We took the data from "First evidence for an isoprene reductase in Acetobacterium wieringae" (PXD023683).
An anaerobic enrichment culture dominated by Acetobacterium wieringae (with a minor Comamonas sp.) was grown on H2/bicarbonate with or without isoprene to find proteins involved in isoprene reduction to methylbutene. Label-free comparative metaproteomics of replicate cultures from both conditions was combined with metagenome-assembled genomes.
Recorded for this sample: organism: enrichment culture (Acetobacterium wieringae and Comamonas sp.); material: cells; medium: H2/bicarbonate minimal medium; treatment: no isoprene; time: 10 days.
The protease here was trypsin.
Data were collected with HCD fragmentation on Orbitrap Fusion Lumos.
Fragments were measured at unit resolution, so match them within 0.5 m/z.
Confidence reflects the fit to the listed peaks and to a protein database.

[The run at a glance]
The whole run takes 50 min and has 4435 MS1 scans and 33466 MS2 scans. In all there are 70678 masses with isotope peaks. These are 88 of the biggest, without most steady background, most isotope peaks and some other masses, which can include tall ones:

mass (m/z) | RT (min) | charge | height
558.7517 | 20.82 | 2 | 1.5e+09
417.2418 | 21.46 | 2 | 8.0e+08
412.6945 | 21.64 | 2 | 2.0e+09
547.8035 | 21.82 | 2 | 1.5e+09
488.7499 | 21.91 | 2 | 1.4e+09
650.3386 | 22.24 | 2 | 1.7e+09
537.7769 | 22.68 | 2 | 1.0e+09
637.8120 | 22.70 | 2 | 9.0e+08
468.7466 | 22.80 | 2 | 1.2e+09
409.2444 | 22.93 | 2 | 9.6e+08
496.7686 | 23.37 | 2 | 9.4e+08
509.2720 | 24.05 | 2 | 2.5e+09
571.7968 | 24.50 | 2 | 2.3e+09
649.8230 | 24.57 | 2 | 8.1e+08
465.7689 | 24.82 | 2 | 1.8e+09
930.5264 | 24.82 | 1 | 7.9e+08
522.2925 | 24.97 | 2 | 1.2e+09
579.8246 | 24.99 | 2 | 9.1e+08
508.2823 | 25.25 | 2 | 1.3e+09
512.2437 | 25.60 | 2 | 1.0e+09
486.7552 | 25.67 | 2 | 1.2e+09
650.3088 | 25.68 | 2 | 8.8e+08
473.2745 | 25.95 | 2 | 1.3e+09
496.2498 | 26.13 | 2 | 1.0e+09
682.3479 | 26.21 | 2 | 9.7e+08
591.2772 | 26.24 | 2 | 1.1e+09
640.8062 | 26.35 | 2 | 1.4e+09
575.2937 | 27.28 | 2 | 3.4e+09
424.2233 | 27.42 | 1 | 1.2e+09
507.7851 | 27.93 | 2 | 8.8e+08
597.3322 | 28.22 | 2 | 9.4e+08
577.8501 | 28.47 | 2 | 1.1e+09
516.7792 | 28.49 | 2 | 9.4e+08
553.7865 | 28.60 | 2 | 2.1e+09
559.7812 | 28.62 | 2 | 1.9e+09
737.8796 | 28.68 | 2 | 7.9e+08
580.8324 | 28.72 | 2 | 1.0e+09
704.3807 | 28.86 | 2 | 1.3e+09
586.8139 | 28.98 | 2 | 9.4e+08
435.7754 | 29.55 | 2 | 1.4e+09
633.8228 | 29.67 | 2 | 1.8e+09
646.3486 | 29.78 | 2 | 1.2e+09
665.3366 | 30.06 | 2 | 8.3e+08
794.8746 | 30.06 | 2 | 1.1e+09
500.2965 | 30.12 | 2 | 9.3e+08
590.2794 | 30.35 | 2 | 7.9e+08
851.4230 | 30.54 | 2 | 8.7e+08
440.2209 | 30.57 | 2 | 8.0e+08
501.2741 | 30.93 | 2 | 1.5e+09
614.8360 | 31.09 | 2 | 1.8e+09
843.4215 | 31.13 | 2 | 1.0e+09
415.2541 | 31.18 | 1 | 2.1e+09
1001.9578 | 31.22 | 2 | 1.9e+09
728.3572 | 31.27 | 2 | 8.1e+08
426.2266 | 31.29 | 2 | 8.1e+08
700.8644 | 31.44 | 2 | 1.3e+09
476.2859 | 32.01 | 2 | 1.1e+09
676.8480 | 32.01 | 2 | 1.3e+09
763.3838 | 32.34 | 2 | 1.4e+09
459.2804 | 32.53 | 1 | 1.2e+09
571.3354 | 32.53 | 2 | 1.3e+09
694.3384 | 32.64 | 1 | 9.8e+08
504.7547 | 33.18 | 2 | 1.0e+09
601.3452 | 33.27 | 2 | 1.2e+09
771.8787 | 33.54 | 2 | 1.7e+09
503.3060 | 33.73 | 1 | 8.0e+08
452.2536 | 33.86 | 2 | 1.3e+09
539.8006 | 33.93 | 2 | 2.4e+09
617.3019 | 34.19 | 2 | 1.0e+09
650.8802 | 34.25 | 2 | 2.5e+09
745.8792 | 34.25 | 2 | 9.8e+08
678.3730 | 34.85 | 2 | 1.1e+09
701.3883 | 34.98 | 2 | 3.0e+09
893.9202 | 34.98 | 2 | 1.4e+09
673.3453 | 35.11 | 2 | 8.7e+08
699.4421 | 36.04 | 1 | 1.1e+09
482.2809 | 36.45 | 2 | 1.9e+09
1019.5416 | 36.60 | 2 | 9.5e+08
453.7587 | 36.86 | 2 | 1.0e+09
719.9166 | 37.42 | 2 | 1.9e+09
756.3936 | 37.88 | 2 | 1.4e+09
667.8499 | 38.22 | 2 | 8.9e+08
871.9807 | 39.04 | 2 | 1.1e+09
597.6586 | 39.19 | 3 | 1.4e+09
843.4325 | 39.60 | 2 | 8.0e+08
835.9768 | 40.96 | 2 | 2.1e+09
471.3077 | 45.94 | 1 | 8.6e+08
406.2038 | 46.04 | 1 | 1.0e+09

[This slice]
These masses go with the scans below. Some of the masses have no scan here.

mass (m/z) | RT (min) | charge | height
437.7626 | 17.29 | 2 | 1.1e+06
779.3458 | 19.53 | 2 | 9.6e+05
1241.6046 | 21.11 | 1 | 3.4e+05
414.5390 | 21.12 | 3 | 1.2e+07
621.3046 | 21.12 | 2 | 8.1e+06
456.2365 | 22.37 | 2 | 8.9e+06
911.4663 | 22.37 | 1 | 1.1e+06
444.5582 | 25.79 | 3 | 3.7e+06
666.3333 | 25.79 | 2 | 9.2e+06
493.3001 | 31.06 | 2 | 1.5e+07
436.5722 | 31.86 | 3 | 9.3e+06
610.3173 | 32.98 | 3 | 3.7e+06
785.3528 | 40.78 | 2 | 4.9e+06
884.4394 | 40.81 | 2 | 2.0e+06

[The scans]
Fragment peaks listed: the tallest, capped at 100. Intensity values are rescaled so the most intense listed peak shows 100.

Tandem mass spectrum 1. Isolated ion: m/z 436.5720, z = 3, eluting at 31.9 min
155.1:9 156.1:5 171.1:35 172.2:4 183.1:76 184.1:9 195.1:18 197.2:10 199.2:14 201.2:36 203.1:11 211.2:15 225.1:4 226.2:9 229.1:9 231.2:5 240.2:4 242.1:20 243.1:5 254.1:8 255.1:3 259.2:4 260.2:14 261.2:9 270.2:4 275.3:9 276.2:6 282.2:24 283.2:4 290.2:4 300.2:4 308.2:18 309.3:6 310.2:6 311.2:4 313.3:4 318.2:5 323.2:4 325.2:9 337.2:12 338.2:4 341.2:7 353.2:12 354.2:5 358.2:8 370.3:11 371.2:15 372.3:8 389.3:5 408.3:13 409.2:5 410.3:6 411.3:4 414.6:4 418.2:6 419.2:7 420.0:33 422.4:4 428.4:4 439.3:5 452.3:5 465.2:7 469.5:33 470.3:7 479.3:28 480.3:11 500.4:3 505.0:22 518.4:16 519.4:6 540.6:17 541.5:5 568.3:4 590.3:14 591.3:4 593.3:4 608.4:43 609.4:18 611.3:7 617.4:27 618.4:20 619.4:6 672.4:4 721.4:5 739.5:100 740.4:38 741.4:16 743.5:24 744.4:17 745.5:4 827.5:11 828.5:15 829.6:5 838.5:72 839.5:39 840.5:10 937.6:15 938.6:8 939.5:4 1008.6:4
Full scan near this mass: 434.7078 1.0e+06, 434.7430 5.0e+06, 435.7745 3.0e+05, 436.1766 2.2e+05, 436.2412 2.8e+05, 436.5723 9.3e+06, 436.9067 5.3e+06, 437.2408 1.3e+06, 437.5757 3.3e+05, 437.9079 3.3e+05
Assignments: 275.3 is y2, 422.4 is y3, 479.3 is y4, 608.4 is y5, 739.5 is y6, 370.3 is y6^2, 838.5 is y7, 420.0 is y7^2, 937.6 is y8, 469.5 is y8^2, 1008.6 is y9, 505.0 is y9^2, 337.2 is y9^3, 540.6 is y10^2, 229.1 is b2, 300.2 is b3, 371.2 is b4, 211.2 is b2-H2O, 282.2 is b3-H2O, 353.2 is b4-H2O, 452.3 is b5-H2O, 201.2 is a2, 480.3 is y4 iso1, 609.4 is y5 iso1, 740.4 is y6 iso1, 839.5 is y7 iso1, 938.6 is y8 iso1
ID: EVAAVVMEGFKK
How sure: 99%

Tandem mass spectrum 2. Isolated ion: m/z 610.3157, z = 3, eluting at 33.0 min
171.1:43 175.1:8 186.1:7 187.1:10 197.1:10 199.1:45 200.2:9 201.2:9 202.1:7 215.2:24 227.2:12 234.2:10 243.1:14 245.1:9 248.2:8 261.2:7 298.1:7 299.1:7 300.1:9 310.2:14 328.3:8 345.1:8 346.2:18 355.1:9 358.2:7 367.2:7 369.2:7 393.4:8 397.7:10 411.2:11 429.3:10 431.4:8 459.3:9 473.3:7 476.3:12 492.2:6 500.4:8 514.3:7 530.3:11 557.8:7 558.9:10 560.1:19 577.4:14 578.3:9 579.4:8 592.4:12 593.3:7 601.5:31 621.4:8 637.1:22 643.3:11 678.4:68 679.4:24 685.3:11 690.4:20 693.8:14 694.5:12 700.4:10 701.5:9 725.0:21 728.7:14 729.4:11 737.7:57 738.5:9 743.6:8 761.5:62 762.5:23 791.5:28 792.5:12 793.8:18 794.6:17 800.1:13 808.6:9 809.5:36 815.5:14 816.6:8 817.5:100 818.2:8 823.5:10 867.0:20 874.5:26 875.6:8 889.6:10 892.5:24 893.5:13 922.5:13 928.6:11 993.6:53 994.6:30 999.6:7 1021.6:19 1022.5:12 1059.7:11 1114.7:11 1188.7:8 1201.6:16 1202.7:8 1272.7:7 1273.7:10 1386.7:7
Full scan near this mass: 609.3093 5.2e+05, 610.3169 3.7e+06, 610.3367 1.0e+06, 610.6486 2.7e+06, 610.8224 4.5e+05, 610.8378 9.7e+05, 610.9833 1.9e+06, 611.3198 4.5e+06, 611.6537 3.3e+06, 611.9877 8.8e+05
Assignments: 310.2 is y2, 473.3 is y3, 700.4 is y5, 815.5 is y6, 928.6 is y7, 999.6 is y8, 500.4 is y8^2, 1114.7 is y9, 557.8 is y9^2, 1201.6 is y10, 601.5 is y10^2, 1272.7 is y11, 637.1 is y11^2, 1386.7 is y12, 693.8 is y12^2, 737.7 is y13^2, 793.8 is y14^2, 243.1 is b2, 358.2 is b7^2, 215.2 is a2, 328.3 is a3, 816.6 is y6 iso1, 1202.7 is y10 iso1
ID: ELISNASDAIDKVYYK
How sure: 99%

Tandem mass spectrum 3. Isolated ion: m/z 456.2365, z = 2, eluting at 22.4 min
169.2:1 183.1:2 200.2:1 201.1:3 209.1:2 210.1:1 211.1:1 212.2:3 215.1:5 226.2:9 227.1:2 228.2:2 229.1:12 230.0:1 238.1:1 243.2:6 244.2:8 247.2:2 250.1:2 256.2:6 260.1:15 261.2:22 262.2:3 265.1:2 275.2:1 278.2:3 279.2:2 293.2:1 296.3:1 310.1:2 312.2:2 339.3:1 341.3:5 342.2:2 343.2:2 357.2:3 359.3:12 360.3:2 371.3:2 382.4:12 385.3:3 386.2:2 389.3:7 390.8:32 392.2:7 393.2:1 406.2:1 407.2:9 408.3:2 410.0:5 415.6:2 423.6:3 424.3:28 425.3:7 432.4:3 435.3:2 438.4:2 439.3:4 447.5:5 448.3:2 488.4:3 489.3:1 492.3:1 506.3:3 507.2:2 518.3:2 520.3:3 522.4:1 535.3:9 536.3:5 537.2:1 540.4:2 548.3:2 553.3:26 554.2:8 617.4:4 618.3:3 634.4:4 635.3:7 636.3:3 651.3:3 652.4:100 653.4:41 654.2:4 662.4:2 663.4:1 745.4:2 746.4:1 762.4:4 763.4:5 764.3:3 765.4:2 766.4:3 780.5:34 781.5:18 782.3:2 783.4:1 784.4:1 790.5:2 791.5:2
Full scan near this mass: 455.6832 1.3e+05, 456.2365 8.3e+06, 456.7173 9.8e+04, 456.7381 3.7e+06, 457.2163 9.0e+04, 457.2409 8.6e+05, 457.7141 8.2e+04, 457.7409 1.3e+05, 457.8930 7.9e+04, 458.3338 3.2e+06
Assignments: 261.2 is y2, 424.3 is y3, 553.3 is y4, 652.4 is y5, 780.5 is y6, 390.8 is y6^2, 260.1 is b2, 359.3 is b3, 488.4 is b4, 651.3 is b5, 244.2 is y2-NH3, 407.2 is y3-NH3, 535.3 is y4-H2O, 635.3 is y5-NH3, 762.4 is y6-H2O, 763.4 is y6-NH3, 341.3 is b3-H2O, 360.3 is b3 iso1, 408.3 is y3-NH3 iso1, 425.3 is y3 iso1, 554.2 is y4 iso1, 636.3 is y5-NH3 iso1, 653.4 is y5 iso1, 764.3 is y6-NH3 iso1, 781.5 is y6 iso1
ID: MKVEYNK
How sure: 99%

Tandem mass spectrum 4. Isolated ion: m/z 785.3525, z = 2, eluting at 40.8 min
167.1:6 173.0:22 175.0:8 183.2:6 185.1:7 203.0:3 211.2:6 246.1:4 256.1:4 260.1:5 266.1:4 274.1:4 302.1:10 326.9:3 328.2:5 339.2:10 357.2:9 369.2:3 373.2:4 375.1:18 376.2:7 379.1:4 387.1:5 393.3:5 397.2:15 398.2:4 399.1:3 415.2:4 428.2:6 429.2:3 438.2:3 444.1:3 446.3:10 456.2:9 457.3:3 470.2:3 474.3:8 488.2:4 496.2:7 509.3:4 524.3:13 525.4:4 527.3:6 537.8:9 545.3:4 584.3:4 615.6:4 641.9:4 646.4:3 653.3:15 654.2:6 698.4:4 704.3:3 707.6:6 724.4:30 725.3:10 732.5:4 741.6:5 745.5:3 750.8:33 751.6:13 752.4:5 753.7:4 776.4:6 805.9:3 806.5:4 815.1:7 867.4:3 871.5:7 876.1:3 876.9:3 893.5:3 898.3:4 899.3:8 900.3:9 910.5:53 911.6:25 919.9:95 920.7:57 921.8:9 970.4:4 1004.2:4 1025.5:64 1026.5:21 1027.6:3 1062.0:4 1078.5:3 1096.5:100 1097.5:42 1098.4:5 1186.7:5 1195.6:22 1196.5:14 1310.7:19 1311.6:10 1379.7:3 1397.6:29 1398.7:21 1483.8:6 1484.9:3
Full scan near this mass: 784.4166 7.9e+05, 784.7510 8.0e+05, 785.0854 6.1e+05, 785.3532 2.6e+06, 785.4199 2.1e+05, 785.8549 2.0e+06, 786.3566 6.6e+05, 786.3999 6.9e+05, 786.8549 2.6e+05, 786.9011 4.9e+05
Assignments: 175.0 is y1, 246.1 is y2, 393.3 is y3, 524.3 is y4, 653.3 is y5, 724.4 is y6, 910.5 is y7, 1025.5 is y8, 1096.5 is y9, 1195.6 is y10, 1310.7 is y11, 1397.6 is y12, 173.0 is b2, 260.1 is b3, 375.1 is b4, 474.3 is b5, 545.3 is b6, 893.5 is y7-NH3, 1078.5 is y9-H2O, 1379.7 is y12-H2O, 357.2 is b4-H2O, 456.2 is b5-H2O, 527.3 is b6-H2O, 446.3 is a5, 776.4 is precursor-H2O^2, 457.3 is b5-H2O iso1, 525.4 is y4 iso1, 654.2 is y5 iso1, 725.3 is y6 iso1, 911.6 is y7 iso1, 1026.5 is y8 iso1, 1097.5 is y9 iso1, 1196.5 is y10 iso1, 1311.6 is y11 iso1, 1398.7 is y12 iso1
ID: TASDVADWAEMFAR
How sure: 99%

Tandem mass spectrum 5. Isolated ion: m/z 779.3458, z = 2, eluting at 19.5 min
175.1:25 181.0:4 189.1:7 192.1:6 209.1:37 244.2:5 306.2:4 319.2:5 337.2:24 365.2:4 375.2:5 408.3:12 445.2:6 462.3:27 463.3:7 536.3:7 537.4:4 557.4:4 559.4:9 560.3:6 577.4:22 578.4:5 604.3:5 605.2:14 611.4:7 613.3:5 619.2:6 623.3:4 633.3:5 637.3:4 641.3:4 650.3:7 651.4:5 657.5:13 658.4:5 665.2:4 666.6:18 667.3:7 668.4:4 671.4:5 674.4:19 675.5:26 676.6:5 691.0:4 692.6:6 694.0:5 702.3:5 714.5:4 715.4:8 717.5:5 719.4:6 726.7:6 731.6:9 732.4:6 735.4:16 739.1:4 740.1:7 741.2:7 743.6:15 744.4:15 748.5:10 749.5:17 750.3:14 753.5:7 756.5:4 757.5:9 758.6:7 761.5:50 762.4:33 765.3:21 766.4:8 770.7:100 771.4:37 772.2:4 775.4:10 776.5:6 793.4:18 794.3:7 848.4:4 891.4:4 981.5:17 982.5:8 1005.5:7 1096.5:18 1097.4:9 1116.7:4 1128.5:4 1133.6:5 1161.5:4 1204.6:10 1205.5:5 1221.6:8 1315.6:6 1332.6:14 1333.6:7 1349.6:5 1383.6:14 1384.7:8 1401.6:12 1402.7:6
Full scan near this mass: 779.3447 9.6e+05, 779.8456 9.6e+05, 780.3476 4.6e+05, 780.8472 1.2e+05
Assignments: 175.1 is y1, 462.3 is y3, 577.4 is y4, 793.4 is y6, 1221.6 is y10, 1349.6 is y11, 675.5 is y11^2, 209.1 is b2, 337.2 is b3, 408.3 is b4, 536.3 is b5, 650.3 is b6, 765.3 is b7, 981.5 is b9, 1096.5 is b10, 1383.6 is b12, 445.2 is y3-NH3, 674.4 is y5-H2O, 775.4 is y6-H2O, 891.4 is y7-NH3, 1005.5 is y8-NH3, 1133.6 is y9-NH3, 1204.6 is y10-NH3, 1332.6 is y11-NH3, 319.2 is b3-H2O, 633.3 is b6-NH3, 848.4 is b8-H2O, 770.7 is precursor-H2O^2, 463.3 is y3 iso1, 578.4 is y4 iso1, 766.4 is b7 iso1, 776.5 is y6-H2O iso1, 794.3 is y6 iso1, 982.5 is b9 iso1, 1097.4 is b10 iso1, 1205.5 is y10-NH3 iso1, 1333.6 is y11-NH3 iso1, 1384.7 is b12 iso1
ID: AHQAQNDTDDMRR
How sure: 99%

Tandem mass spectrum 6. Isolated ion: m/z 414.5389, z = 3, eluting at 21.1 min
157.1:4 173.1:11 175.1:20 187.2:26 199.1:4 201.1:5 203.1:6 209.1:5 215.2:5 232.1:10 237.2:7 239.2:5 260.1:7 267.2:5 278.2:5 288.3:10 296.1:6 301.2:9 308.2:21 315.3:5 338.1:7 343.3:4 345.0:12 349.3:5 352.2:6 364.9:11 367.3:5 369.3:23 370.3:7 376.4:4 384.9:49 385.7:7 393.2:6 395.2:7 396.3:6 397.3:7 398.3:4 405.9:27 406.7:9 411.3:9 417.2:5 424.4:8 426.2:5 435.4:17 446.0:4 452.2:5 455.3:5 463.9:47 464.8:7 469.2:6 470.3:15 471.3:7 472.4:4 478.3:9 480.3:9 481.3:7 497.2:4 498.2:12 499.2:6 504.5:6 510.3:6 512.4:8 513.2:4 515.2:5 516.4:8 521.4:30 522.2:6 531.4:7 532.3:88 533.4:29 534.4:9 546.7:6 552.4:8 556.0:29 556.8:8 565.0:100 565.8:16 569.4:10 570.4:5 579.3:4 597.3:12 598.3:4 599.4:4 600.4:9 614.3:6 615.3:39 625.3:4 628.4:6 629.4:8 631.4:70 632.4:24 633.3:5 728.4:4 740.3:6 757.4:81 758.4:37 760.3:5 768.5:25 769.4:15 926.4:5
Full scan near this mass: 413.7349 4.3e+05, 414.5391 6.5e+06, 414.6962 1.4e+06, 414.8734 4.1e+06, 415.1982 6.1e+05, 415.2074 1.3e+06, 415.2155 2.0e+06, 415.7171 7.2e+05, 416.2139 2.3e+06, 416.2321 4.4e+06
Assignments: 175.1 is y1, 232.1 is y2, 369.3 is y3, 532.3 is y4, 631.4 is y5, 768.5 is y6, 384.9 is y6^2, 435.4 is y7^2, 926.4 is y8, 463.9 is y8^2, 521.4 is y9^2, 565.0 is y10^2, 201.1 is b2, 215.2 is y2-NH3, 352.2 is y3-NH3, 515.2 is y4-NH3, 512.4 is y9-H2O^2, 556.0 is y10-H2O^2, 173.1 is a2, 370.3 is y3 iso1, 533.4 is y4 iso1, 632.4 is y5 iso1, 769.4 is y6 iso1
ID: ISDGTHVYHGR
How sure: 99%

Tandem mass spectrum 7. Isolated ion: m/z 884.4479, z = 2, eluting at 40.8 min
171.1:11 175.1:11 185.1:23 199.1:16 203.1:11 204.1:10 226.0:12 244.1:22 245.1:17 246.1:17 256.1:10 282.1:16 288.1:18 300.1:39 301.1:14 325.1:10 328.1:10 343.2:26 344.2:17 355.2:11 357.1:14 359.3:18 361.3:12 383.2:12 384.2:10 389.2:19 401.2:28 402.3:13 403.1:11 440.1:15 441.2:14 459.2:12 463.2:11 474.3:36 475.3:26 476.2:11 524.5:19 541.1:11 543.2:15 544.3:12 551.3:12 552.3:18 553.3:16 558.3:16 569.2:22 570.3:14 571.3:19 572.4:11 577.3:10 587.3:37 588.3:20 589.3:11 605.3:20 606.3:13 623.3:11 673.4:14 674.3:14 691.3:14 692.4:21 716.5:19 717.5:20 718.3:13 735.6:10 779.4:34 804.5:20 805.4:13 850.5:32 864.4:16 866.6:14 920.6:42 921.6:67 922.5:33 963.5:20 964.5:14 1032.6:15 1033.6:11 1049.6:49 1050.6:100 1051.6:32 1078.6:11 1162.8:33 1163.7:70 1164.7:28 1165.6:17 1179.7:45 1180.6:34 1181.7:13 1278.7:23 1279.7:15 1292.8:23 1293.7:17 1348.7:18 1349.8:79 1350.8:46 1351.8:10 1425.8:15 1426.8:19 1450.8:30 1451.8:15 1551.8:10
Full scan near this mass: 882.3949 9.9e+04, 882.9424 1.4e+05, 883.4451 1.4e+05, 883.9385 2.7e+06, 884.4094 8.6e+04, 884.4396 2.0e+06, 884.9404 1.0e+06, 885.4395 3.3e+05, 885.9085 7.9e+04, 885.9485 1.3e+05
Assignments: 175.1 is y1, 361.3 is y3, 623.3 is y5, 779.4 is y7, 850.5 is y8, 963.5 is y9, 1078.6 is y10, 1179.7 is y11, 1278.7 is y12, 1425.8 is y13, 244.1 is b2, 343.2 is b3, 589.3 is b5, 805.4 is b7, 325.1 is b3-H2O, 571.3 is b5-H2O, 673.4 is b6-NH3, 964.5 is y9 iso1, 1180.6 is y11 iso1, 1279.7 is y12 iso1
ID: ENVFVTDLAGVVYEGR
How sure: 99%

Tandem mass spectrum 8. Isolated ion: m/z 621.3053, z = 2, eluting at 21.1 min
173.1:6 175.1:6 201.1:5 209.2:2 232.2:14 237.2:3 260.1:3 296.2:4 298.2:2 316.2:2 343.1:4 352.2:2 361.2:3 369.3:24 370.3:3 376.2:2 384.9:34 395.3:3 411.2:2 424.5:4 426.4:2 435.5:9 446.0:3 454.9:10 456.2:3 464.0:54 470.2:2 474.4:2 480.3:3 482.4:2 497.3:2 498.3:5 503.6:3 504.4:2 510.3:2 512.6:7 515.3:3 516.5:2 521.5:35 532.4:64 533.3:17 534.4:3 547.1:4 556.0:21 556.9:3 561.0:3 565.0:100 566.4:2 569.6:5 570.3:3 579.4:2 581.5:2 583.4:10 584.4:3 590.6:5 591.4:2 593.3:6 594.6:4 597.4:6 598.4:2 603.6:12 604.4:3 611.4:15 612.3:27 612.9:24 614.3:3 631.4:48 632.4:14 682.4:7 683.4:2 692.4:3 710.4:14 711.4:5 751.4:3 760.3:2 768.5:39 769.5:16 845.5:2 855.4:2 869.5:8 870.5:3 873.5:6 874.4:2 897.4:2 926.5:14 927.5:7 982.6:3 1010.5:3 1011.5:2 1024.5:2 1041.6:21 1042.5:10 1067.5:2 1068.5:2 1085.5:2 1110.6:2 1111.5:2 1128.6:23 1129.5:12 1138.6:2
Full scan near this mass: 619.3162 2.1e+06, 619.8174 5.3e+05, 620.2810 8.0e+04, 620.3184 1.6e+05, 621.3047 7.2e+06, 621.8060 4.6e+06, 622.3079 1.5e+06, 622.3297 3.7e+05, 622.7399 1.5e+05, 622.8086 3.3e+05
The same neutral mass as scan 6, at another charge and at about the same time. The peaks in common include that scan's y5, y6, y6^2, y7^2, y8, y8^2, y9^2 and y10^2.
Assignments: 175.1 is y1, 232.2 is y2, 369.3 is y3, 532.4 is y4, 631.4 is y5, 768.5 is y6, 384.9 is y6^2, 869.5 is y7, 435.5 is y7^2, 926.5 is y8, 464.0 is y8^2, 1041.6 is y9, 521.5 is y9^2, 1128.6 is y10, 565.0 is y10^2, 201.1 is b2, 316.2 is b3, 474.4 is b5, 611.4 is b6, 710.4 is b7, 873.5 is b8, 1010.5 is b9, 1067.5 is b10, 515.3 is y4-NH3, 454.9 is y8-H2O^2, 1110.6 is y10-H2O, 1111.5 is y10-NH3, 556.0 is y10-H2O^2, 298.2 is b3-H2O, 456.2 is b5-H2O, 593.3 is b6-H2O, 692.4 is b7-H2O, 855.4 is b8-H2O, 173.1 is a2, 583.4 is a6, 682.4 is a7, 982.6 is a9, 612.3 is precursor-H2O^2, 370.3 is y3 iso1, 533.3 is y4 iso1, 632.4 is y5 iso1, 711.4 is b7 iso1, 769.5 is y6 iso1, 870.5 is y7 iso1, 874.4 is b8 iso1, 927.5 is y8 iso1, 1011.5 is b9 iso1, 1042.5 is y9 iso1, 1068.5 is b10 iso1, 1129.5 is y10 iso1
ID: ISDGTHVYHGR
How sure: 99%

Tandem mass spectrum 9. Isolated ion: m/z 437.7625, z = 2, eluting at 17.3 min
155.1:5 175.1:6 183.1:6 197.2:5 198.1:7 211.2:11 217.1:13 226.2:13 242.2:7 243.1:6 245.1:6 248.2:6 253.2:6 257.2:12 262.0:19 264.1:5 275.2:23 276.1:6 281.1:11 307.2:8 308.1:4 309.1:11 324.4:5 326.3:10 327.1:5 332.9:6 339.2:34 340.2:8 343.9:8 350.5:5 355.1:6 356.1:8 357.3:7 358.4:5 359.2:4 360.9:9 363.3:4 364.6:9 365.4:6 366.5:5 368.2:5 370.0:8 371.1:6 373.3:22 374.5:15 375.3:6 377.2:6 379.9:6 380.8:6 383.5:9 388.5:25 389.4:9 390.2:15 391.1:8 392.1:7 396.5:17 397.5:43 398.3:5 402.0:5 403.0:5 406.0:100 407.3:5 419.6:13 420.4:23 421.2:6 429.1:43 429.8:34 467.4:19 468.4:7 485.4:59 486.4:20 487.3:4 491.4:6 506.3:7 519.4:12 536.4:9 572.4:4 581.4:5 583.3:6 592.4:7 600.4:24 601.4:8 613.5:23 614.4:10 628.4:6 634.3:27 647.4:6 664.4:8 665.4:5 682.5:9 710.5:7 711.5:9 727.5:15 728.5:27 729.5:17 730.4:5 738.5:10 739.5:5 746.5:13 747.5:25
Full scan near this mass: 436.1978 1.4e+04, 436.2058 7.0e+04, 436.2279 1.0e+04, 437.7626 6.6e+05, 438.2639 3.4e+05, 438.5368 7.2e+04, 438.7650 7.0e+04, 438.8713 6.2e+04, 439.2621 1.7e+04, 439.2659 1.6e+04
Assignments: 275.2 is y2, 388.5 is y3, 485.4 is y4, 613.5 is y5, 727.5 is y6, 262.0 is b2, 390.2 is b3, 600.4 is b5, 728.5 is b6, 257.2 is y2-H2O, 245.1 is b2-NH3, 429.1 is precursor-H2O^2, 389.4 is y3 iso1, 486.4 is y4 iso1, 601.4 is b5 iso1, 614.4 is y5 iso1, 729.5 is b6 iso1
ID: M(+15.99)NKPLKK
How sure: 85%

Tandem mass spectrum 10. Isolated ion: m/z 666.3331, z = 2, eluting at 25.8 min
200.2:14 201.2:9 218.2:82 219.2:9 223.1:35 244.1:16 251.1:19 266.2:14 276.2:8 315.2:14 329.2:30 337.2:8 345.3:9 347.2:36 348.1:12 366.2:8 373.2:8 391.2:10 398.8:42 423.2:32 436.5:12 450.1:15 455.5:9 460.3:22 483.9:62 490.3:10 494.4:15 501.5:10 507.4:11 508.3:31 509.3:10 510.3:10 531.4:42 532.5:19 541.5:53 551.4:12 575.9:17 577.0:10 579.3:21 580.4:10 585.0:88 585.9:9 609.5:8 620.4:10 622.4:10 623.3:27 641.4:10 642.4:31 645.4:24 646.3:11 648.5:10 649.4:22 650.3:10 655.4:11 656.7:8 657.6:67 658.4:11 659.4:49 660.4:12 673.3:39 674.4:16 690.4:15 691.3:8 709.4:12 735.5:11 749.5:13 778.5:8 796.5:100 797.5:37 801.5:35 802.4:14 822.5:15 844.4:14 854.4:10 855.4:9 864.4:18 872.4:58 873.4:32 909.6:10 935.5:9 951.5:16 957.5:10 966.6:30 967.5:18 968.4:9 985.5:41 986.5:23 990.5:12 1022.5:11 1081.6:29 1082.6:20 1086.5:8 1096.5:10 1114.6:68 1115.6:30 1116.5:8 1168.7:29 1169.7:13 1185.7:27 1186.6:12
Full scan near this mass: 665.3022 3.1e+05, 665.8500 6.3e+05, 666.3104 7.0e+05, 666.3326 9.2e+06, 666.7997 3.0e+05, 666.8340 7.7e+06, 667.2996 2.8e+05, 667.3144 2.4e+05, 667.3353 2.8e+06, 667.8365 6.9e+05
Assignments: 218.2 is y2, 347.2 is y3, 460.3 is y4, 531.4 is y5, 659.4 is y6, 796.5 is y7, 398.8 is y7^2, 909.6 is y8, 455.5 is y8^2, 966.6 is y9, 483.9 is y9^2, 1081.6 is y10, 541.5 is y10^2, 1168.7 is y11, 585.0 is y11^2, 251.1 is b2, 366.2 is b3, 423.2 is b4, 673.3 is b6, 337.2 is b6^2, 801.5 is b7, 872.4 is b8, 985.5 is b9, 1114.6 is b10, 1185.7 is b11, 200.2 is y2-H2O, 329.2 is y3-H2O, 641.4 is y6-H2O, 778.5 is y7-H2O, 655.4 is b6-H2O, 854.4 is b8-H2O, 1096.5 is b10-H2O, 223.1 is a2, 508.3 is a5, 1086.5 is a10, 657.6 is precursor-H2O^2, 532.5 is y5 iso1, 660.4 is y6 iso1, 674.4 is b6 iso1, 797.5 is y7 iso1, 802.4 is b7 iso1, 873.4 is b8 iso1, 986.5 is b9 iso1, 1082.6 is y10 iso1, 1115.6 is b10 iso1, 1169.7 is y11 iso1, 1186.6 is b11 iso1
ID: YSN(+0.98)GLHQAIEAK
How sure: 99%

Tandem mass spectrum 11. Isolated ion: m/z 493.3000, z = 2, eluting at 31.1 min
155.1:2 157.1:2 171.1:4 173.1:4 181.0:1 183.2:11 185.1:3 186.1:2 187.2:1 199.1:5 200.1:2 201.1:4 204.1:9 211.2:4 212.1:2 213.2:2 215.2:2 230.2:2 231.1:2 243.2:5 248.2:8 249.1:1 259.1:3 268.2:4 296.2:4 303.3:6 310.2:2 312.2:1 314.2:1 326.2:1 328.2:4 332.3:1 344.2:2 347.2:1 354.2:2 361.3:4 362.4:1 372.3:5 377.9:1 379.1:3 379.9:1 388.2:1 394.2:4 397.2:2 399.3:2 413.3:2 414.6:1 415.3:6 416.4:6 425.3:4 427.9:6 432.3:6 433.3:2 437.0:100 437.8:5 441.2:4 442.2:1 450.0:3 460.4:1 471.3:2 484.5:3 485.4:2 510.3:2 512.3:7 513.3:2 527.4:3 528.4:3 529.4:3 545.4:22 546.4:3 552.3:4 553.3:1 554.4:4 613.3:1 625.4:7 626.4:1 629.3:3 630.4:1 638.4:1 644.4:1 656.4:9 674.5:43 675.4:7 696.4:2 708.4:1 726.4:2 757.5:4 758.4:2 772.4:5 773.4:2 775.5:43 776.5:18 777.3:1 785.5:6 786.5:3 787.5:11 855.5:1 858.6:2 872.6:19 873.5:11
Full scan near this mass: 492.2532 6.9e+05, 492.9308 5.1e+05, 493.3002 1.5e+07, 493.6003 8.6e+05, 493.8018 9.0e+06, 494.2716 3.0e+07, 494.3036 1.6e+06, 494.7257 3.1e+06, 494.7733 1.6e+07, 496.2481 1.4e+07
Assignments: 248.2 is y2, 361.3 is y3, 432.3 is y4, 545.4 is y5, 674.5 is y6, 775.5 is y7, 872.6 is y8, 437.0 is y8^2, 211.2 is b2, 554.4 is b5, 625.4 is b6, 527.4 is y5-H2O, 656.4 is y6-H2O, 757.5 is y7-H2O, 183.2 is a2, 433.3 is y4 iso1, 546.4 is y5 iso1, 626.4 is b6 iso1, 675.4 is y6 iso1, 776.5 is y7 iso1, 873.5 is y8 iso1
ID: LPTEIAITK
How sure: 99%

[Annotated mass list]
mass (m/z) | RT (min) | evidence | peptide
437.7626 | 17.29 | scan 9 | M(+15.99)NKPLKK
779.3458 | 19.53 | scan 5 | AHQAQNDTDDMRR
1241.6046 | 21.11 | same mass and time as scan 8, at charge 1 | ISDGTHVYHGR
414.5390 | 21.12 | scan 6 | ISDGTHVYHGR
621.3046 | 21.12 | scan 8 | ISDGTHVYHGR
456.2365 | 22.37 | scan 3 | MKVEYNK
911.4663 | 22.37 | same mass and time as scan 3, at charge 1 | MKVEYNK
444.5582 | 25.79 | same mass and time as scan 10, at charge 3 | YSN(+0.98)GLHQAIEAK
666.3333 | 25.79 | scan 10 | YSN(+0.98)GLHQAIEAK
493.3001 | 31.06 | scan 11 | LPTEIAITK
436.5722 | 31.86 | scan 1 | EVAAVVMEGFKK
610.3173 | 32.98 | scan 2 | ELISNASDAIDKVYYK
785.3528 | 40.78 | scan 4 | TASDVADWAEMFAR
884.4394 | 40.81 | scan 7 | ENVFVTDLAGVVYEGR